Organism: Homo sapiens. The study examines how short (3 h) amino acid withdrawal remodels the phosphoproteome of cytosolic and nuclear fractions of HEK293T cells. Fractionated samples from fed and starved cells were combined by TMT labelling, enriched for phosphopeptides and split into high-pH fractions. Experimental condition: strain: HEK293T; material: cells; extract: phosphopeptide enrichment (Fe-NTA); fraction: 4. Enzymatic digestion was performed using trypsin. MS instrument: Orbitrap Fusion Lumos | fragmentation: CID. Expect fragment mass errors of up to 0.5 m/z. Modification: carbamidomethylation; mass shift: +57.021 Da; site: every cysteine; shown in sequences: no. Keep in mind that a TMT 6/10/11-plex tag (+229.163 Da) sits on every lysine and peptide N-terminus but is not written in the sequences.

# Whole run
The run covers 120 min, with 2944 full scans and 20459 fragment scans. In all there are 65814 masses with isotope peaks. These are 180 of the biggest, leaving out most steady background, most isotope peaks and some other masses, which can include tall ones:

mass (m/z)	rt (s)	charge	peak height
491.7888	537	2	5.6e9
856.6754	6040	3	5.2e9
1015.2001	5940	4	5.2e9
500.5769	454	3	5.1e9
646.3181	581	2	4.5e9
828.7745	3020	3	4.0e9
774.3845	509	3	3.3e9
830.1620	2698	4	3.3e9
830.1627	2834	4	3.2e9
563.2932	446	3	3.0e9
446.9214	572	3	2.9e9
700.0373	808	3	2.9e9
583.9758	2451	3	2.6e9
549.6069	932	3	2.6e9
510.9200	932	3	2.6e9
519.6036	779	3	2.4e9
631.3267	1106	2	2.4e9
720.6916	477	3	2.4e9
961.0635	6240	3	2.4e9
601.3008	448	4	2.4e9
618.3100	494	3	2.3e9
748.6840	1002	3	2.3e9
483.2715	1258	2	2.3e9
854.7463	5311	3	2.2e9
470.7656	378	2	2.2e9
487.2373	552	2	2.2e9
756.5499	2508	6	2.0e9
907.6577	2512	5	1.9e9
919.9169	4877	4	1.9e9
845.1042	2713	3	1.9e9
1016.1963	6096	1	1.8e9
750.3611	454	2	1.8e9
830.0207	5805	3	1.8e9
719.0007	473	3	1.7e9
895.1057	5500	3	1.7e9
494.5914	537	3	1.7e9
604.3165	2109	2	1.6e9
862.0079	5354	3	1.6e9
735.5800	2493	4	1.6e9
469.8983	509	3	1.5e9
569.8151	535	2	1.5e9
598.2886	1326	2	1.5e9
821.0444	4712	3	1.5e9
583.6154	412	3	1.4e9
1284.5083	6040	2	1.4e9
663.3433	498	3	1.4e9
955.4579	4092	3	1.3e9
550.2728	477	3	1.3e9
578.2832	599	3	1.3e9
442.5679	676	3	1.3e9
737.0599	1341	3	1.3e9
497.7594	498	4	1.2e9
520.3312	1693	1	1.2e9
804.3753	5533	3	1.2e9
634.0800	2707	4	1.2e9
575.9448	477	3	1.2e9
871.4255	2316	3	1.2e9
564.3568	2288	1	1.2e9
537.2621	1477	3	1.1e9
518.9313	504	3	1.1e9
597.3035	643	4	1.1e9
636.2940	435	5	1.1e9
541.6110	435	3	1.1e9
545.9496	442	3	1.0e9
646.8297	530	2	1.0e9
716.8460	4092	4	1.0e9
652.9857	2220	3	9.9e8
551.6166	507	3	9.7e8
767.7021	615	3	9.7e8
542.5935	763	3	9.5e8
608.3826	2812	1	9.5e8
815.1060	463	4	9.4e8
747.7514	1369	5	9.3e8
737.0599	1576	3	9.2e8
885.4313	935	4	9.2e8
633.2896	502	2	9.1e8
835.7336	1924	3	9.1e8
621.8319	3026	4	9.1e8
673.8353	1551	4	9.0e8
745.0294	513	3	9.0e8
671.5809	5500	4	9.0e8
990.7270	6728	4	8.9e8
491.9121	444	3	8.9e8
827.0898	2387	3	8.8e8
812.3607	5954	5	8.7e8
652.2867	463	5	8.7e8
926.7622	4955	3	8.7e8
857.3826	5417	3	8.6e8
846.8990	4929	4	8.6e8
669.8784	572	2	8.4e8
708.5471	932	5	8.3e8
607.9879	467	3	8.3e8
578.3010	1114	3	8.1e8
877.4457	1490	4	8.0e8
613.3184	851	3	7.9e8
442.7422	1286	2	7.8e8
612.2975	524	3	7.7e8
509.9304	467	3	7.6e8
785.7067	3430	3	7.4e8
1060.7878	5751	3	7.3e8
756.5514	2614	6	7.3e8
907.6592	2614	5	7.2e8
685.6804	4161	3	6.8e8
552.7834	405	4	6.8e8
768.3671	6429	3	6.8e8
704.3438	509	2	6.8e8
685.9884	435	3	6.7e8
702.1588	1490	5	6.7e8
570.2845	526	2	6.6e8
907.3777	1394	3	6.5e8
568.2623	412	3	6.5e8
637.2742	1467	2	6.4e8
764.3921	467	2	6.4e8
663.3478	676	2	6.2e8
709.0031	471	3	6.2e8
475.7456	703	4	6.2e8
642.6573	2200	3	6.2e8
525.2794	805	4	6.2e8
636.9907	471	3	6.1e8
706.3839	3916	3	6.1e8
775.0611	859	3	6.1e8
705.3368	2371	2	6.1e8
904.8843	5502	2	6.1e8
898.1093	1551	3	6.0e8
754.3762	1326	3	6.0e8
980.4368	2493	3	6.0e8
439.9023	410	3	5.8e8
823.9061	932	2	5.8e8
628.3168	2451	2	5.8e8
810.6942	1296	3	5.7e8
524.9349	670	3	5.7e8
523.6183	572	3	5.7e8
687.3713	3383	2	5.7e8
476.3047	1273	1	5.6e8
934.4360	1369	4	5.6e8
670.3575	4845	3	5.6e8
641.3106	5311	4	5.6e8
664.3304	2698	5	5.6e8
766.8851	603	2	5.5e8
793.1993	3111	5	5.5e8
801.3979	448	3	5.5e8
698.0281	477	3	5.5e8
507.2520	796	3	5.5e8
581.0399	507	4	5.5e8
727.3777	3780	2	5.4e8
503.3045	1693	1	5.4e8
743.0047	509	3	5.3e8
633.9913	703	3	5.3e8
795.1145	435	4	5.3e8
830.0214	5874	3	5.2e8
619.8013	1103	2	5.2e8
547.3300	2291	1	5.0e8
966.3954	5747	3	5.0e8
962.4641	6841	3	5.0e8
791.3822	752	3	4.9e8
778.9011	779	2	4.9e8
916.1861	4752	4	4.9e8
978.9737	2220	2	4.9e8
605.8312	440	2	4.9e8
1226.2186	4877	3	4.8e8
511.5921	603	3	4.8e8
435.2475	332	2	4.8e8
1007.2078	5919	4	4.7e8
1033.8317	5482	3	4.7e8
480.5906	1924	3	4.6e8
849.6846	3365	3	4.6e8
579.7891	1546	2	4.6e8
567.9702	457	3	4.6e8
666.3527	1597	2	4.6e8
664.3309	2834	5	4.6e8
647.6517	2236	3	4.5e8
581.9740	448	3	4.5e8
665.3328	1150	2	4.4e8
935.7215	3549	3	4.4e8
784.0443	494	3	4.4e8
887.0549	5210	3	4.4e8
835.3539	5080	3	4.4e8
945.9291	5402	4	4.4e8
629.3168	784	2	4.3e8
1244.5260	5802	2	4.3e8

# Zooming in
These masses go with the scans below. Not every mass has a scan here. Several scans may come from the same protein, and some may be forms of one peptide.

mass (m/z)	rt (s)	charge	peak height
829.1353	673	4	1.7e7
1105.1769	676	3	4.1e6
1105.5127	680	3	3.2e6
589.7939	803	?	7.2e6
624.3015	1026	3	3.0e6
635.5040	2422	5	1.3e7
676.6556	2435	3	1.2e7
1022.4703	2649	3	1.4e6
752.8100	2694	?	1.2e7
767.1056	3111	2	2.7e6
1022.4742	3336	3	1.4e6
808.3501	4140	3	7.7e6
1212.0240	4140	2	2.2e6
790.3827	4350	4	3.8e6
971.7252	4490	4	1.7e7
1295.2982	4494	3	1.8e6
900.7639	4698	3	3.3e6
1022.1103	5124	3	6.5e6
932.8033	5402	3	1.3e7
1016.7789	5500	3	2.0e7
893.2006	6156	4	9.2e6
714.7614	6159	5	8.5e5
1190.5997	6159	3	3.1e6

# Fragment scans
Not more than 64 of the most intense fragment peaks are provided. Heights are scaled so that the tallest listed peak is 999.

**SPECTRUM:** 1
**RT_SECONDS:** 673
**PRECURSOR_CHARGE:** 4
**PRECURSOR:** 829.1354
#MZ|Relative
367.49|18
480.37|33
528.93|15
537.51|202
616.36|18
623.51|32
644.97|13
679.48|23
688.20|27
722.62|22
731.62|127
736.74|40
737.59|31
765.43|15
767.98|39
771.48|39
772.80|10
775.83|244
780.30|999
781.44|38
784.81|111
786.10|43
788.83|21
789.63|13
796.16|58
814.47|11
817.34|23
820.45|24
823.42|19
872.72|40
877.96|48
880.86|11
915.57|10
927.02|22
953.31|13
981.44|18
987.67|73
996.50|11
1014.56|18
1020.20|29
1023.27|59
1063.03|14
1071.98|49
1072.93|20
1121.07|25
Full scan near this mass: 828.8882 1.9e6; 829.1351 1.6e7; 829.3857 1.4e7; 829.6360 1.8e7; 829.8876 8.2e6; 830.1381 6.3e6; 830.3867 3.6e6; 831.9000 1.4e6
Annotation: y4++ 480.37; y5++ 537.51; y7++ 623.51; y9++ 731.62; y10++ 788.83; b5 817.34; b10++ 786.10; b12++ 927.02; b16++ 1121.07; b9-H3PO4++ 679.48; b10-H3PO4++ 736.74; b11-H3PO4++ 820.45; b12-H3PO4++ 877.96; b16-H3PO4++ 1071.98; y10-H2O++ or y10-NH3++ 780.30
Call: ENQSEGKGS(ph)DS(ph)DSEGDNPEKK
Reliability: 90%
Other possibilities: ENQSEGKGS(ph)DSDS(ph)EGDNPEKK, 5%
Same sequence; the site is what is uncertain.
Source protein: Vacuolar protein sorting-associated protein 4A (VPS4A, Q9UN37)

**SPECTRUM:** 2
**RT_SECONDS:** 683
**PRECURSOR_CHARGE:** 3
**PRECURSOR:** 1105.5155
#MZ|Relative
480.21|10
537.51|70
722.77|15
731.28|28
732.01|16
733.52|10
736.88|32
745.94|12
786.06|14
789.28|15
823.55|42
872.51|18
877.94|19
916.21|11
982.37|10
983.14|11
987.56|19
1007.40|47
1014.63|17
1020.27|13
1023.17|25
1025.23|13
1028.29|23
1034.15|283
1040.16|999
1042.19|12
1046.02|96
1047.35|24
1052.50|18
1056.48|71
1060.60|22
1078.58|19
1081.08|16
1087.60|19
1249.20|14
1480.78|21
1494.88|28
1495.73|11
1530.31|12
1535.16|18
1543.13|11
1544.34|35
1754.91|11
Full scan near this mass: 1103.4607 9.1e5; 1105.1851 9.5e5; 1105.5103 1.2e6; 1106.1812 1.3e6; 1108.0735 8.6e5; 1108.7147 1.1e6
Annotation: y5++ 537.51; y9++ 731.28; y11-H3PO4++ 823.55; b10-H3PO4++ 736.88
Call: ENQSEGKGS(ph)DS(ph)DSEGDNPEKK selected as M+1
Reliability: 60%
Other possibilities: ENQS(ph)EGKGSDS(ph)DSEGDNPEKK selected as M+1, 20%; ENQSEGKGS(ph)DSDS(ph)EGDNPEKK selected as M+1, 5%; other, 15%
Same sequence; the site is what is uncertain.
Source protein: Vacuolar protein sorting-associated protein 4A (VPS4A, Q9UN37)

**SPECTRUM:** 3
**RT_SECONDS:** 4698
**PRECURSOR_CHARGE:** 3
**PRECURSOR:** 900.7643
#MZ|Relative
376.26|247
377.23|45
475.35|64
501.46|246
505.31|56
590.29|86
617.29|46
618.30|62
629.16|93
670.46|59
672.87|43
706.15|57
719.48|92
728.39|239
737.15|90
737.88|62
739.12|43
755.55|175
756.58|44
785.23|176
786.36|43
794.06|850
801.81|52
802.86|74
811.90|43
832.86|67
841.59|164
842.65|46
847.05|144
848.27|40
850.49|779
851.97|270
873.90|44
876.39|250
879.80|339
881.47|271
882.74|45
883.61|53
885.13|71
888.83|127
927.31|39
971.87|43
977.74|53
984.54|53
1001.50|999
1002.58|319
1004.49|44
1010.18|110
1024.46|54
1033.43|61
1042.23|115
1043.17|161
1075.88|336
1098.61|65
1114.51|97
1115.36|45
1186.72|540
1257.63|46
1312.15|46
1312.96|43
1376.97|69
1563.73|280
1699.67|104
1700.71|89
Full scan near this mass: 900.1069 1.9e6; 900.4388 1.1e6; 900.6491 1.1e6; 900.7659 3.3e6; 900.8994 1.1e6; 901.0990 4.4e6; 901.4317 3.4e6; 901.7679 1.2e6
Annotation: y1 376.26; y2 505.31; y3 618.30; y7 1001.50; y7++ 501.46; y8 1114.51; b6 927.31; b9 1186.72; b10 1257.63; b10++ 629.16; b11++ 672.87; b12++ 737.15; b13++ 794.06; b14 1699.67; b14++ 850.49; b19++ 1098.61; b7-H2O 1024.46; b14-H2O++ 841.59; b4 or b12-H2O++ 728.39; b13-H2O++ or b13-NH3++ 785.23; b7 or b18++ 1042.23; y1 isotope 377.23; y7 isotope 1002.58; y8 isotope 1115.36; b14 isotope 1700.71
Call: S(ph)PSM(ox)AQDSGASELLPNGDLEK
Reliability: 65%
Other possibilities: SPS(ph)M(ox)AQDSGASELLPNGDLEK, 20%; SPSM(ox)AQDS(ph)GASELLPNGDLEK, 10%
Same sequence; the site is what is uncertain.
Source protein: DNA (cytosine-5)-methyltransferase 3A (DNMT3A, Q9Y6K1)

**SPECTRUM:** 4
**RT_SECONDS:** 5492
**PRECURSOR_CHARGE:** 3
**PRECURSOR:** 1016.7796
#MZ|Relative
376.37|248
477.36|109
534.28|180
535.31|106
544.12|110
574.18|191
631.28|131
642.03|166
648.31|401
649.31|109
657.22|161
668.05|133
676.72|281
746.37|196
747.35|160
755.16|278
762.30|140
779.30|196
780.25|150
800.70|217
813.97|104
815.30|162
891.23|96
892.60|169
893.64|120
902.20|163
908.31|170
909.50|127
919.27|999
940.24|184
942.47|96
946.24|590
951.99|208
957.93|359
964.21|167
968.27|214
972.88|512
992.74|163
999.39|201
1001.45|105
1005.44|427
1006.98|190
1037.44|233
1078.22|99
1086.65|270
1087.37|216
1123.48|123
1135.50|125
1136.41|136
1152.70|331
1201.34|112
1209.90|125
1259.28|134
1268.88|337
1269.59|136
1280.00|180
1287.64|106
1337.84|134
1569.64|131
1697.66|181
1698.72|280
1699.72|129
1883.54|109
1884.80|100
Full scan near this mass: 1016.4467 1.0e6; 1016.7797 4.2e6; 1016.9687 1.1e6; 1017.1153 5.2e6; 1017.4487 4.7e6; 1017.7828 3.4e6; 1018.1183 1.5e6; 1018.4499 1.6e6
Annotation: y2 477.36; y3 534.28; y4 648.31; y5 779.30; y6 908.31; y7 1037.44; y10++ 676.72; b4 746.37; b7 1123.48; b11 1697.66; b16++ 1135.50; b17++ 1201.34; y4-NH3 631.28; y5-NH3 762.30; b16-H3PO4++ 1086.65; y4 isotope 649.31; y6 isotope 909.50
Call: LQQFS(ph)PLS(ph)DYEGQEEEMNGTK
Reliability: 85%
Other possibilities: LQQFS(ph)PLSDY(ph)EGQEEEMNGTK, 10%
Same sequence; the site is what is uncertain.
Source protein: Protein TASOR (TASOR, Q9UK61)

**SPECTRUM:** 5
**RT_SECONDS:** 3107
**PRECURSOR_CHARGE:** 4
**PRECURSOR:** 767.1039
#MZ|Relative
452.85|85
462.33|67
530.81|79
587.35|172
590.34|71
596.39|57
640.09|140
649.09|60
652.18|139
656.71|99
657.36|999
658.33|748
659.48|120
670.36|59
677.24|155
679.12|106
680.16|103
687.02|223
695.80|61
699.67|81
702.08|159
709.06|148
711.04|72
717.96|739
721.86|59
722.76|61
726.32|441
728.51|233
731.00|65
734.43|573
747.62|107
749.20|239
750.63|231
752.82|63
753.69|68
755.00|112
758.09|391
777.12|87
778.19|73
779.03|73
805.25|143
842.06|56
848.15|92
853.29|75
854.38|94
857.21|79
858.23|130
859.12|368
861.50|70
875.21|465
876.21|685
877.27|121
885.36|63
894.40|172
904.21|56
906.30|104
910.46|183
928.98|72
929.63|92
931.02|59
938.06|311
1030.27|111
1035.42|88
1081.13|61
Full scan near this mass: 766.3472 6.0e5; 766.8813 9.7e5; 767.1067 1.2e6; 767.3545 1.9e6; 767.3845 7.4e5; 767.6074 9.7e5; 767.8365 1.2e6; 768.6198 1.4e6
Annotation: y4 462.33; y5 590.34; y6 677.24; y7 805.25; y8 906.30; y9 1035.42; y16++ 854.38; b6 885.36; b15++ 859.12; b13-H3PO4++ 717.96; b13-H2O++ 758.09; b17-H3PO4++ 910.46
Call: SQS(ph)SEGVSSLSSSPSNSLETQSQSLSR
Reliability: 15%
Other possibilities: SQSSEGVSSLSSS(ph)PSNSLETQSQSLSR, 15%; SQSS(ph)EGVSSLSSSPSNSLETQSQSLSR, 15%; S(ph)QSSEGVSSLSSSPSNSLETQSQSLSR, 15%; other, 40%
Same sequence; the site is what is uncertain.
Source protein: Ubiquitin conjugation factor E4 B (UBE4B, O95155), if the peptide is right

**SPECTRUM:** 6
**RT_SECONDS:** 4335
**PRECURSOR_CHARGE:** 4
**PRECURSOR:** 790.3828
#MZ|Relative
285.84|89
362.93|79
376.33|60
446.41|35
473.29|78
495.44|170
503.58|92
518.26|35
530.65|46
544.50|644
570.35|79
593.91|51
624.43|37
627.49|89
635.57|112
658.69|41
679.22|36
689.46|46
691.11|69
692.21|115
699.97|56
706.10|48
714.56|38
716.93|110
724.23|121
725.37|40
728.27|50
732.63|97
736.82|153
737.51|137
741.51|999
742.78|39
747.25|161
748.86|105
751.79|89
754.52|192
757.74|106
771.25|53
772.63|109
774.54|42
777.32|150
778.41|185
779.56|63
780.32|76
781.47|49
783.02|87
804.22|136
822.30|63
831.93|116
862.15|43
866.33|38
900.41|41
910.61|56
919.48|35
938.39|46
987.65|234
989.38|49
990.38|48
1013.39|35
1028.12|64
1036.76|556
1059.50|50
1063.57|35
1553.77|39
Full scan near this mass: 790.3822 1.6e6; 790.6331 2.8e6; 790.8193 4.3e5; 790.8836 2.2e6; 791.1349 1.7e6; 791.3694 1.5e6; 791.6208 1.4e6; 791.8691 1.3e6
Annotation: y1 376.33; y2 473.29; y3 570.35; y3++ 285.84; y4 627.49; y6++ 446.41; y8++ 544.50; y9++ 593.91; y14++ 831.93; b3 624.43; b5 822.30; b6 919.48; b11++ 748.86; b12 1553.77; b17++ 1036.76; y8-H3PO4++ 495.44; y12-H3PO4++ 706.10; y13-H3PO4++ 754.52; y14-H3PO4++ 783.02; b8-H3PO4 1059.50; b12-H3PO4++ 728.27; b17-H3PO4++ 987.65; y5 or b5-H3PO4 724.23; b12++ or b13-H3PO4++ 777.32
Call: NLS(ph)PTPAS(ph)PNQGPPPQVPVS(ph)PGPPK
Reliability: 70%
Other possibilities: NLSPT(ph)PAS(ph)PNQGPPPQVPVS(ph)PGPPK, 15%; NLS(ph)PT(ph)PASPNQGPPPQVPVS(ph)PGPPK, 10%
Same sequence; the site is what is uncertain.
Source protein: Endoplasmic reticulum junction formation protein lunapark (LNPK, Q9C0E8)

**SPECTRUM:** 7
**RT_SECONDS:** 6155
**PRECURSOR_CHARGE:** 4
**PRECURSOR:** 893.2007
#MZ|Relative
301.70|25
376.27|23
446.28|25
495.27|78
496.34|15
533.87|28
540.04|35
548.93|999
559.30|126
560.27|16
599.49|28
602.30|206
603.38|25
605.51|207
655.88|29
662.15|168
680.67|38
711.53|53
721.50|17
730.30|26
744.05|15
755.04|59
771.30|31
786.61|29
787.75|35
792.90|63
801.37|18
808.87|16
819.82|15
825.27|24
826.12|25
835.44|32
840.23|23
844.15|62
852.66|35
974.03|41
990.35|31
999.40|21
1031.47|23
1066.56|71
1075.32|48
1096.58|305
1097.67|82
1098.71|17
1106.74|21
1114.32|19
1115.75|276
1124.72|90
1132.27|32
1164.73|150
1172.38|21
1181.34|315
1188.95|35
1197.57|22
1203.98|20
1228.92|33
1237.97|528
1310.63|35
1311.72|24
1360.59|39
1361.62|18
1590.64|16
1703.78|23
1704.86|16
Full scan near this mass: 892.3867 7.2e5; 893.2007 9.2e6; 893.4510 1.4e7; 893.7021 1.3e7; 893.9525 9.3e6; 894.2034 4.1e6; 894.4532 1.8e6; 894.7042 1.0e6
Annotation: y1 376.27; y3 602.30; y3++ 301.70; y4 730.30; y7 999.40; y8 1096.58; y8++ 548.93; y9++ 605.51; y10++ 662.15; y11++ 711.53; y12++ 755.04; b2 446.28; b3 559.30; b5 771.30; b10 1360.59; b12 1590.64; b13 1703.78; b15++ 974.03; b16++ 1031.47; b18++ 1124.72; b19++ 1181.34; b20++ 1237.97; b18-H2O++ 1115.75; b19-H3PO4++ 1132.27; b3 isotope 560.27; y3 isotope 603.38; y8 isotope 1097.67; b10 isotope 1361.62; b13 isotope 1704.86
Call: SELPDS(ph)PEPVTEINEDSVLIPPTAQPEK
Reliability: 99%
Other possibilities: none
Source protein: Partner and localizer of BRCA2 (PALB2, Q86YC2)

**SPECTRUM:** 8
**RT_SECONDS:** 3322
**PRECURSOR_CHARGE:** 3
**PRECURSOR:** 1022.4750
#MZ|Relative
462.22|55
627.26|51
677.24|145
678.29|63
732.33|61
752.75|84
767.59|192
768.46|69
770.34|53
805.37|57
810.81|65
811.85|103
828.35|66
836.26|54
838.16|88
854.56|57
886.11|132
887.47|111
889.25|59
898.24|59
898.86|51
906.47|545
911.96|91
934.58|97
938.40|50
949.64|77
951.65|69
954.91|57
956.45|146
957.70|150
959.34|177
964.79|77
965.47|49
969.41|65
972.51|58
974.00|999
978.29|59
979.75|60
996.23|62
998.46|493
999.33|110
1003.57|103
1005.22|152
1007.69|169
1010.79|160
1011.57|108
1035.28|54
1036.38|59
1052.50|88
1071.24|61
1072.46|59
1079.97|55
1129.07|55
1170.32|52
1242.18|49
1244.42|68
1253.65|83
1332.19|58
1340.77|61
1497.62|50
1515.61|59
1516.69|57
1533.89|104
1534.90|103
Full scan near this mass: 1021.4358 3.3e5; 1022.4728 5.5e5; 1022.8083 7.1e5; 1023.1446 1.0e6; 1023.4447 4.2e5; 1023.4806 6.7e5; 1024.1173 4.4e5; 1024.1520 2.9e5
Annotation: y4 462.22; y6 677.24; y7 805.37; y8 906.47; y14 1533.89; y14++ 767.59; y15++ 810.81; y16++ 854.56; y19++ 998.46; b5 828.35; b17++ 959.34; a7 956.45; b23-H3PO4++ or b10-H2O 1253.65; y6 isotope 678.29; y14 isotope 1534.90
Call: SQS(ph)SEGVSSLSSSPSNSLETQSQSLSR
Reliability: 35%
Other possibilities: SQSS(ph)EGVSSLSSSPSNSLETQSQSLSR, 30%; S(ph)QSSEGVSSLSSSPSNSLETQSQSLSR, 20%; SQSSEGVS(ph)SLSSSPSNSLETQSQSLSR, 5%
Same sequence; the site is what is uncertain.
Source protein: Ubiquitin conjugation factor E4 B (UBE4B, O95155)

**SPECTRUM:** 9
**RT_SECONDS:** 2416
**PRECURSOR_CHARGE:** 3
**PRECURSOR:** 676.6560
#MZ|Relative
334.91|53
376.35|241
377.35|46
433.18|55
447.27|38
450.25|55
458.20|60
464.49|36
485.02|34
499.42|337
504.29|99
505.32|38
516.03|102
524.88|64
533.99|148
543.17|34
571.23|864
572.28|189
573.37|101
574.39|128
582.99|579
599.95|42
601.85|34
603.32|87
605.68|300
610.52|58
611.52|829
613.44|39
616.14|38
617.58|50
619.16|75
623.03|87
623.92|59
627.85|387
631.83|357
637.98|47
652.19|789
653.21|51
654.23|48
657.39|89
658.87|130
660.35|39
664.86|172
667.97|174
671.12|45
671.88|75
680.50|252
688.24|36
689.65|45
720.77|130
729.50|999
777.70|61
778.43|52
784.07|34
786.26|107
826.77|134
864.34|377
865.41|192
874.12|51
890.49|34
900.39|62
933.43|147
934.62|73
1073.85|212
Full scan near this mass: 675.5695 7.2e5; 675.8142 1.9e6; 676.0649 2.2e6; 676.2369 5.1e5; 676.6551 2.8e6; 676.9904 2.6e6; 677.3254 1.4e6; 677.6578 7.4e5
Annotation: y1 376.35; y2 447.27; y3 504.29; y5 786.26; y6 900.39; y7++ 499.42; y8++ 582.99; y11++ 729.50; b3 458.20; b4 571.23; b7 864.34; b14++ 826.77; y5-H3PO4 688.24; y7-H3PO4++ 450.25; y8-H3PO4++ 533.99; b8-H3PO4 933.43; b9-H3PO4++ or b8++ 516.03; y10-H3PO4++ or y9++ 631.83; y11-H3PO4++ or y10++ 680.50; y1 isotope 377.35; y3 isotope 505.32; b4 isotope 572.28; b7 isotope 865.41; b8-H3PO4 isotope 934.62
Call: GGNLPPVS(ph)PNDS(ph)GAK
Reliability: 99%
Other possibilities: none
Source protein: Protein TASOR (TASOR, Q9UK61)

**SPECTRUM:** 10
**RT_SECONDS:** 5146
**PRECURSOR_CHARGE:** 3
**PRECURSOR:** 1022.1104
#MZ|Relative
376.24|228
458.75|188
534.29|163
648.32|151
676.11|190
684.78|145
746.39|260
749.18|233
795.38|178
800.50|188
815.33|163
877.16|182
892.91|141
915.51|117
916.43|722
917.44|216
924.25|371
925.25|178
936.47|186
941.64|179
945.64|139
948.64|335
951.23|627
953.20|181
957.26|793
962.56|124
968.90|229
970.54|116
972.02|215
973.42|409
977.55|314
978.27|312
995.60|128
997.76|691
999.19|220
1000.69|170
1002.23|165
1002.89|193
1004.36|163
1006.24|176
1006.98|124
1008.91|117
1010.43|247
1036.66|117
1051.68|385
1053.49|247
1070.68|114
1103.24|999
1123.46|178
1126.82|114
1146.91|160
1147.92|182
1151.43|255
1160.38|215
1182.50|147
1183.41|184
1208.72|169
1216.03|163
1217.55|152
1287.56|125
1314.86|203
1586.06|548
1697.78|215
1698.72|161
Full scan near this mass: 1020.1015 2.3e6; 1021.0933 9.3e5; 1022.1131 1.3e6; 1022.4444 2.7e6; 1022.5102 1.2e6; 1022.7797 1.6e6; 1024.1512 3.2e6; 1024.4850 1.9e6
Against scan 4, this peptide measures about 15.99 Da heavier. Shared peaks include scan 4's b4, b7, b11, y3 and y4. Moved by the same mass, divided by the ion's charge: scan 4's y5 to 795.38, y6 to 924.25, y7 to 1053.49, y10++ to 684.78.
Annotation: y1 376.24; y3 534.29; y4 648.32; y5 795.38; y6 924.25; y7 1053.49; y8 1182.50; y10++ 684.78; y11++ 749.18; b4 746.39; b6 1010.43; b7 1123.46; b11 1697.78; b14++ 1006.24; b5-H3PO4 815.33; b11-H3PO4++ 800.50; b13-H3PO4++ 892.91; b14-H3PO4++ 957.26; y17++ or b17-H3PO4++ 1160.38; y6 isotope 925.25; b11 isotope 1698.72
Call: LQQFS(ph)PLS(ph)DYEGQEEEM(ox)NGTK
Reliability: 90%
Other possibilities: LQQFS(ph)PLSDY(ph)EGQEEEM(ox)NGTK, 10%
Same sequence; the site is what is uncertain.
Source protein: Protein TASOR (TASOR, Q9UK61)

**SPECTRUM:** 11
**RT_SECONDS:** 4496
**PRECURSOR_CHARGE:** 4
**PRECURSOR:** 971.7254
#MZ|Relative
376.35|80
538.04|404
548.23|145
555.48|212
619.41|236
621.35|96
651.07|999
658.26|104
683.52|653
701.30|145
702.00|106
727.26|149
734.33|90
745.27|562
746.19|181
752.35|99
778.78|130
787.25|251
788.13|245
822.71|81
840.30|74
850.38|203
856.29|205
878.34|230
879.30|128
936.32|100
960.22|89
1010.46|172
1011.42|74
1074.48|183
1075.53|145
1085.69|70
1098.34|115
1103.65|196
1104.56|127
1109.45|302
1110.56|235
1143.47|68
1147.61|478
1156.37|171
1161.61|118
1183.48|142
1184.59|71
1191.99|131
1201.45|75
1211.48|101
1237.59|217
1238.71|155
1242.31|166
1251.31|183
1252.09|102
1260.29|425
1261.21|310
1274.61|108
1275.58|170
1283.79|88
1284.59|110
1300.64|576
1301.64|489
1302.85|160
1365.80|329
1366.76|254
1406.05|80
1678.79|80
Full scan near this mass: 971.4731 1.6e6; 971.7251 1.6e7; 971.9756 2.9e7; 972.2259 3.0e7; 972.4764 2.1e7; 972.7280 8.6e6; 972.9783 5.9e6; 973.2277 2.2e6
Annotation: y1 376.35; y3 548.23; y4 619.41; y5 734.33; y7 878.34; y9 1074.48; y9++ 538.04; y11 1300.64; y11++ 651.07; y12++ 701.30; y14++ 787.25; y17++ 936.32; y20++ 1103.65; y22++ 1211.48; y23++ 1260.29; b4 658.26; b5 745.27; b8 1010.46; b9 1109.45; b9++ 555.48; b10 1237.59; b11 1365.80; b11++ 683.52; b14 1678.79; b20++ 1156.37; b21++ 1191.99; b22++ 1242.31; b25++ 1406.05; b5-H2O 727.26; b23-H2O++ 1283.79; b5 isotope 746.19; y7 isotope 879.30; b8 isotope 1011.42; y9 isotope 1075.53; b9 isotope 1110.56; b10 isotope 1238.71; y11 isotope 1301.64; b11 isotope 1366.76
Call: VEEASPPAVQQPTDPAS(ph)PTVATTPEPVGSDAGDK
Reliability: 90%
Other possibilities: VEEASPPAVQQPTDPASPT(ph)VATTPEPVGSDAGDK, 5%
Same sequence; the site is what is uncertain.
Source protein: DNA (cytosine-5)-methyltransferase 3A (DNMT3A, Q9Y6K1)

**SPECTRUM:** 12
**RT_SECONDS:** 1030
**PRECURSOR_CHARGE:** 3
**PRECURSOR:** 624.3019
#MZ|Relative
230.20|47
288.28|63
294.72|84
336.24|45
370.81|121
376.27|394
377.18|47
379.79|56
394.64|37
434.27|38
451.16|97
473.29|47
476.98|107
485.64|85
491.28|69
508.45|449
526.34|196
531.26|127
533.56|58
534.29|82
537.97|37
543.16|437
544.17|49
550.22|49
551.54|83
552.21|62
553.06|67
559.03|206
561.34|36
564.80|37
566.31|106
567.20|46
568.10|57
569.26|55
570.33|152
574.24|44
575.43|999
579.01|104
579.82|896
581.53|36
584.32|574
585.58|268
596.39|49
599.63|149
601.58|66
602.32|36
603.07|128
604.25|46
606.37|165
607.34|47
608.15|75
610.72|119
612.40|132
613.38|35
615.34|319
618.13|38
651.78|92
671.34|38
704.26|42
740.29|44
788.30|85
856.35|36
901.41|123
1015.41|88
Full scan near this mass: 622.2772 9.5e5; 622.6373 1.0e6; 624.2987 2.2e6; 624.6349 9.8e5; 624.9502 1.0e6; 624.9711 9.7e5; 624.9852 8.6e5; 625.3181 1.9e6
Annotation: y1 376.27; y2 491.28; y3++ 294.72; y5 856.35; y6++ 485.64; b4 788.30; b5 901.41; b5++ 451.16; b6 1015.41; b6++ 508.45; b7++ 551.54; y2-H2O 473.29; y3-H2O 570.33; y4-H3PO4 671.34; y4-H3PO4++ 336.24; y5-H3PO4++ 379.79; y1 isotope 377.18
Call: HEYELNST(ph)PDK
Reliability: 95%
Other possibilities: none
Source protein: Protein TASOR (TASOR, Q9UK61)

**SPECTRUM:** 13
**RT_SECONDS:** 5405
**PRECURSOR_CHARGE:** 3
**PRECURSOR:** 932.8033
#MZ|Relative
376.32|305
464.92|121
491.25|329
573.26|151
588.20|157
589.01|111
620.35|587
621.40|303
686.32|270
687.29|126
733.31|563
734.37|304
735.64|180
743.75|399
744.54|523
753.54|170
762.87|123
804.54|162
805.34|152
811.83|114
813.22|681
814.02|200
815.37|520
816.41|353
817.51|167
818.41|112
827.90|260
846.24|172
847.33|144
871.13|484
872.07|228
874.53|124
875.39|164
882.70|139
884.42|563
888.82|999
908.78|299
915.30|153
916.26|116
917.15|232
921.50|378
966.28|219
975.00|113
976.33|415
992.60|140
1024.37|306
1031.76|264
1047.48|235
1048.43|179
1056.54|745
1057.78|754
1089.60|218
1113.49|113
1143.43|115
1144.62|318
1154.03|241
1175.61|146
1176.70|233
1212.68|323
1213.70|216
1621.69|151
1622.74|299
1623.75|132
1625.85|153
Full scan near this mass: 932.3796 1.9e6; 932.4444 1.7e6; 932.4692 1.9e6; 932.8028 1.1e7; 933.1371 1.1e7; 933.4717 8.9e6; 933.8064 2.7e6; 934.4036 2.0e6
Annotation: y1 376.32; y2 491.25; y3 620.35; y4 733.31; y7 1047.48; y8 1175.61; y8++ 588.20; y11++ 743.75; y12++ 827.90; y13++ 871.13; y18++ 1176.70; b3 573.26; b4 686.32; b5 815.37; b6++ 464.92; b7 1056.54; b8 1143.43; b12 1621.69; b12++ 811.83; b13++ 875.39; b15++ 976.33; b18++ 1154.03; b9-H3PO4 1212.68; b12-H3PO4++ 762.87; b18-H2O++ 1144.62; y3 isotope 621.40; b4 isotope 687.29; y4 isotope 734.37; b5 isotope 816.41; y7 isotope 1048.43; b9-H3PO4 isotope 1213.70
Call: NTQIELQSS(ph)PDVQNSLLEDK
Reliability: 95%
Other possibilities: none
Source protein: Protein TASOR (TASOR, Q9UK61)

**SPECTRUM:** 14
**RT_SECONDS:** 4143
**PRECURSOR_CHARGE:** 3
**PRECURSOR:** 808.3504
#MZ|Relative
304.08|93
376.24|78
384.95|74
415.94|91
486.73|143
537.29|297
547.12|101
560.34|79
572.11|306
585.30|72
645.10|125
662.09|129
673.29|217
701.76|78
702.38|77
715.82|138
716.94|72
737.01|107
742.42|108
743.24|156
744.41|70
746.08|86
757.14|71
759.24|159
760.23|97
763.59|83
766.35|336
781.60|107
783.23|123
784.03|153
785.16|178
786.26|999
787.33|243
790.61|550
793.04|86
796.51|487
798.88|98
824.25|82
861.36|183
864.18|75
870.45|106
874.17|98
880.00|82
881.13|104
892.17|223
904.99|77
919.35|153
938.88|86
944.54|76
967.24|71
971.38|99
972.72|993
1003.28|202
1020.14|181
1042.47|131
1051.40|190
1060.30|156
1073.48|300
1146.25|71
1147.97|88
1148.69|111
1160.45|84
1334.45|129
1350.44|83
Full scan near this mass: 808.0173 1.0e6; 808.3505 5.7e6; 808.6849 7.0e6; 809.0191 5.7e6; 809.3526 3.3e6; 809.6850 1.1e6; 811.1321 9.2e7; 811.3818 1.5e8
Annotation: y3 304.08; y6 547.12; y7 662.09; y9 892.17; y10 1020.14; y13 1350.44; b3 572.11; b4 673.29; b5 786.26; b7 1073.48; b8 1160.45; b10++ 702.38; b11++ 766.35; b12++ 824.25; b14++ 938.88; b15++ 967.24; b17++ 1060.30; b19++ 1146.25; y4-NH3 415.94; y7-NH3 645.10; y9-H2O 874.17; b11-H2O++ 757.14; b17-H2O++ 1051.40; a6 944.54; b5 isotope 787.33
Call: DNLTLWTSDQQDDDGGEGNN
Reliability: 99%
Other possibilities: none
Source protein: 14-3-3 protein gamma (YWHAG, P61981)

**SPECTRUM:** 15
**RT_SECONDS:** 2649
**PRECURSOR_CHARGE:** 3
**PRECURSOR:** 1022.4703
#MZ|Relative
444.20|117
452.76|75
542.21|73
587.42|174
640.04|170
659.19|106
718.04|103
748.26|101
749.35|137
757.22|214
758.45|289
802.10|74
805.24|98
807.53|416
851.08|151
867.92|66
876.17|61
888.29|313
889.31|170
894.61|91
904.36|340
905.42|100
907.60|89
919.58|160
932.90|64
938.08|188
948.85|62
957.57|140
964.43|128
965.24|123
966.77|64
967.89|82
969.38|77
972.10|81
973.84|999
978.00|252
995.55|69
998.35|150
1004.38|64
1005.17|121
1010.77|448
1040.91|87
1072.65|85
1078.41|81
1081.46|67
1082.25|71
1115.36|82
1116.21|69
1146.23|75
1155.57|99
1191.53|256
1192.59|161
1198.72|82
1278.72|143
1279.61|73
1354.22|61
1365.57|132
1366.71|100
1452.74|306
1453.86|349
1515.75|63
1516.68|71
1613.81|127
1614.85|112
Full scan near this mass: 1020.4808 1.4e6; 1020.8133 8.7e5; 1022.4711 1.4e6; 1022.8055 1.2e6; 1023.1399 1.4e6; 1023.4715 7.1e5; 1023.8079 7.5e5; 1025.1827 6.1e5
Annotation: y4 542.21; y6 757.22; y9 1115.36; y13 1516.68; y14++ 807.53; y15++ 851.08; y16++ 894.61; y17++ 938.08; y20++ 1081.46; b5 748.26; b6 805.24; b7 904.36; b7++ 452.76; b9 1078.41; b10 1191.53; b12 1365.57; b13 1452.74; b17++ 919.58; b19++ 1040.91; b22++ 1198.72; y4-H3PO4 444.20; y6-H3PO4 659.19; y8-H3PO4 888.29; y8-NH3 969.38; y14-H3PO4 1515.75; y14-H3PO4++ 758.45; y15-H3PO4++ 802.10; y20-H2O++ 1072.65; b13-H2O++ 718.04; y8-H3PO4 isotope 889.31; b7 isotope 905.42; y9 isotope 1116.21; b10 isotope 1192.59; b12 isotope 1366.71
Call: SQSSEGVSSLSSSPSNSLETQSQSLS(ph)R
Reliability: 50%
Other possibilities: SQSSEGVSSLSSSPSNSLETQSQS(ph)LSR, 45%
Same sequence; the site is what is uncertain.
Source protein: Ubiquitin conjugation factor E4 B (UBE4B, O95155)

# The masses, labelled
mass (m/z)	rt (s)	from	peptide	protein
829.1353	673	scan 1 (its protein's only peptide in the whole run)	ENQSEGKGS(ph)DS(ph)DSEGDNPEKK (site uncertain)	VPS4A (rests on one peptide)
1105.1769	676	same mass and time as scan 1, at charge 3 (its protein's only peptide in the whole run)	ENQSEGKGS(ph)DS(ph)DSEGDNPEKK (site uncertain)	VPS4A (rests on one peptide)
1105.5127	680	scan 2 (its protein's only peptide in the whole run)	ENQSEGKGS(ph)DS(ph)DSEGDNPEKK selected as M+1 (site uncertain)	VPS4A (rests on one peptide)
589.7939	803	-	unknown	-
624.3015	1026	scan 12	HEYELNST(ph)PDK	TASOR
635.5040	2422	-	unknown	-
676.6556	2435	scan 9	GGNLPPVS(ph)PNDS(ph)GAK	TASOR
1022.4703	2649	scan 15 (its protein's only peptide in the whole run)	SQSSEGVSSLSSSPSNSLETQSQSLS(ph)R (site uncertain)	UBE4B (rests on one peptide)
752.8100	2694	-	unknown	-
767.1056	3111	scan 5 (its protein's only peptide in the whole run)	SQS(ph)SEGVSSLSSSPSNSLETQSQSLSR (only a guess)	UBE4B, if the peptide is right (rests on one peptide)
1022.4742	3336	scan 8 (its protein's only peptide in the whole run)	SQS(ph)SEGVSSLSSSPSNSLETQSQSLSR (site uncertain)	UBE4B (rests on one peptide)
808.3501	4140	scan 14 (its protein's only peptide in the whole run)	DNLTLWTSDQQDDDGGEGNN	YWHAG (rests on one peptide)
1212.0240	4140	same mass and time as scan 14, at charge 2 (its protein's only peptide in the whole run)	DNLTLWTSDQQDDDGGEGNN	YWHAG (rests on one peptide)
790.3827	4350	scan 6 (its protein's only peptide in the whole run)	NLS(ph)PTPAS(ph)PNQGPPPQVPVS(ph)PGPPK (site uncertain)	LNPK (rests on one peptide)
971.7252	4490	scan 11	VEEASPPAVQQPTDPAS(ph)PTVATTPEPVGSDAGDK (site uncertain)	DNMT3A
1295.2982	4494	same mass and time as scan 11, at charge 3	VEEASPPAVQQPTDPAS(ph)PTVATTPEPVGSDAGDK (site uncertain)	DNMT3A
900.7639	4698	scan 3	S(ph)PSM(ox)AQDSGASELLPNGDLEK (site uncertain)	DNMT3A
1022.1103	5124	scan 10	LQQFS(ph)PLS(ph)DYEGQEEEM(ox)NGTK (site uncertain)	TASOR
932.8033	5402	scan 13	NTQIELQSS(ph)PDVQNSLLEDK	TASOR
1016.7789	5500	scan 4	LQQFS(ph)PLS(ph)DYEGQEEEMNGTK (site uncertain)	TASOR
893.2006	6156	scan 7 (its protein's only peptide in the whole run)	SELPDS(ph)PEPVTEINEDSVLIPPTAQPEK	PALB2 (rests on one peptide)
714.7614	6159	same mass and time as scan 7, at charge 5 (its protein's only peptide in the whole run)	SELPDS(ph)PEPVTEINEDSVLIPPTAQPEK	PALB2 (rests on one peptide)
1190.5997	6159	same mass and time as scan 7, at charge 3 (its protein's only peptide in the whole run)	SELPDS(ph)PEPVTEINEDSVLIPPTAQPEK	PALB2 (rests on one peptide)

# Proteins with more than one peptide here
- Scans 3 and 11: 2 peptides of DNA (cytosine-5)-methyltransferase 3A (DNMT3A, Q9Y6K1). These scans cover residues 75-95 and 239-272 of its 912 residues.
- Scans 4, 9, 10, 12 and 13: 4 peptides of Protein TASOR (TASOR, Q9UK61). These scans cover residues 629-649, 812-822, 1096-1110 and 1544-1563 of its 1670 residues.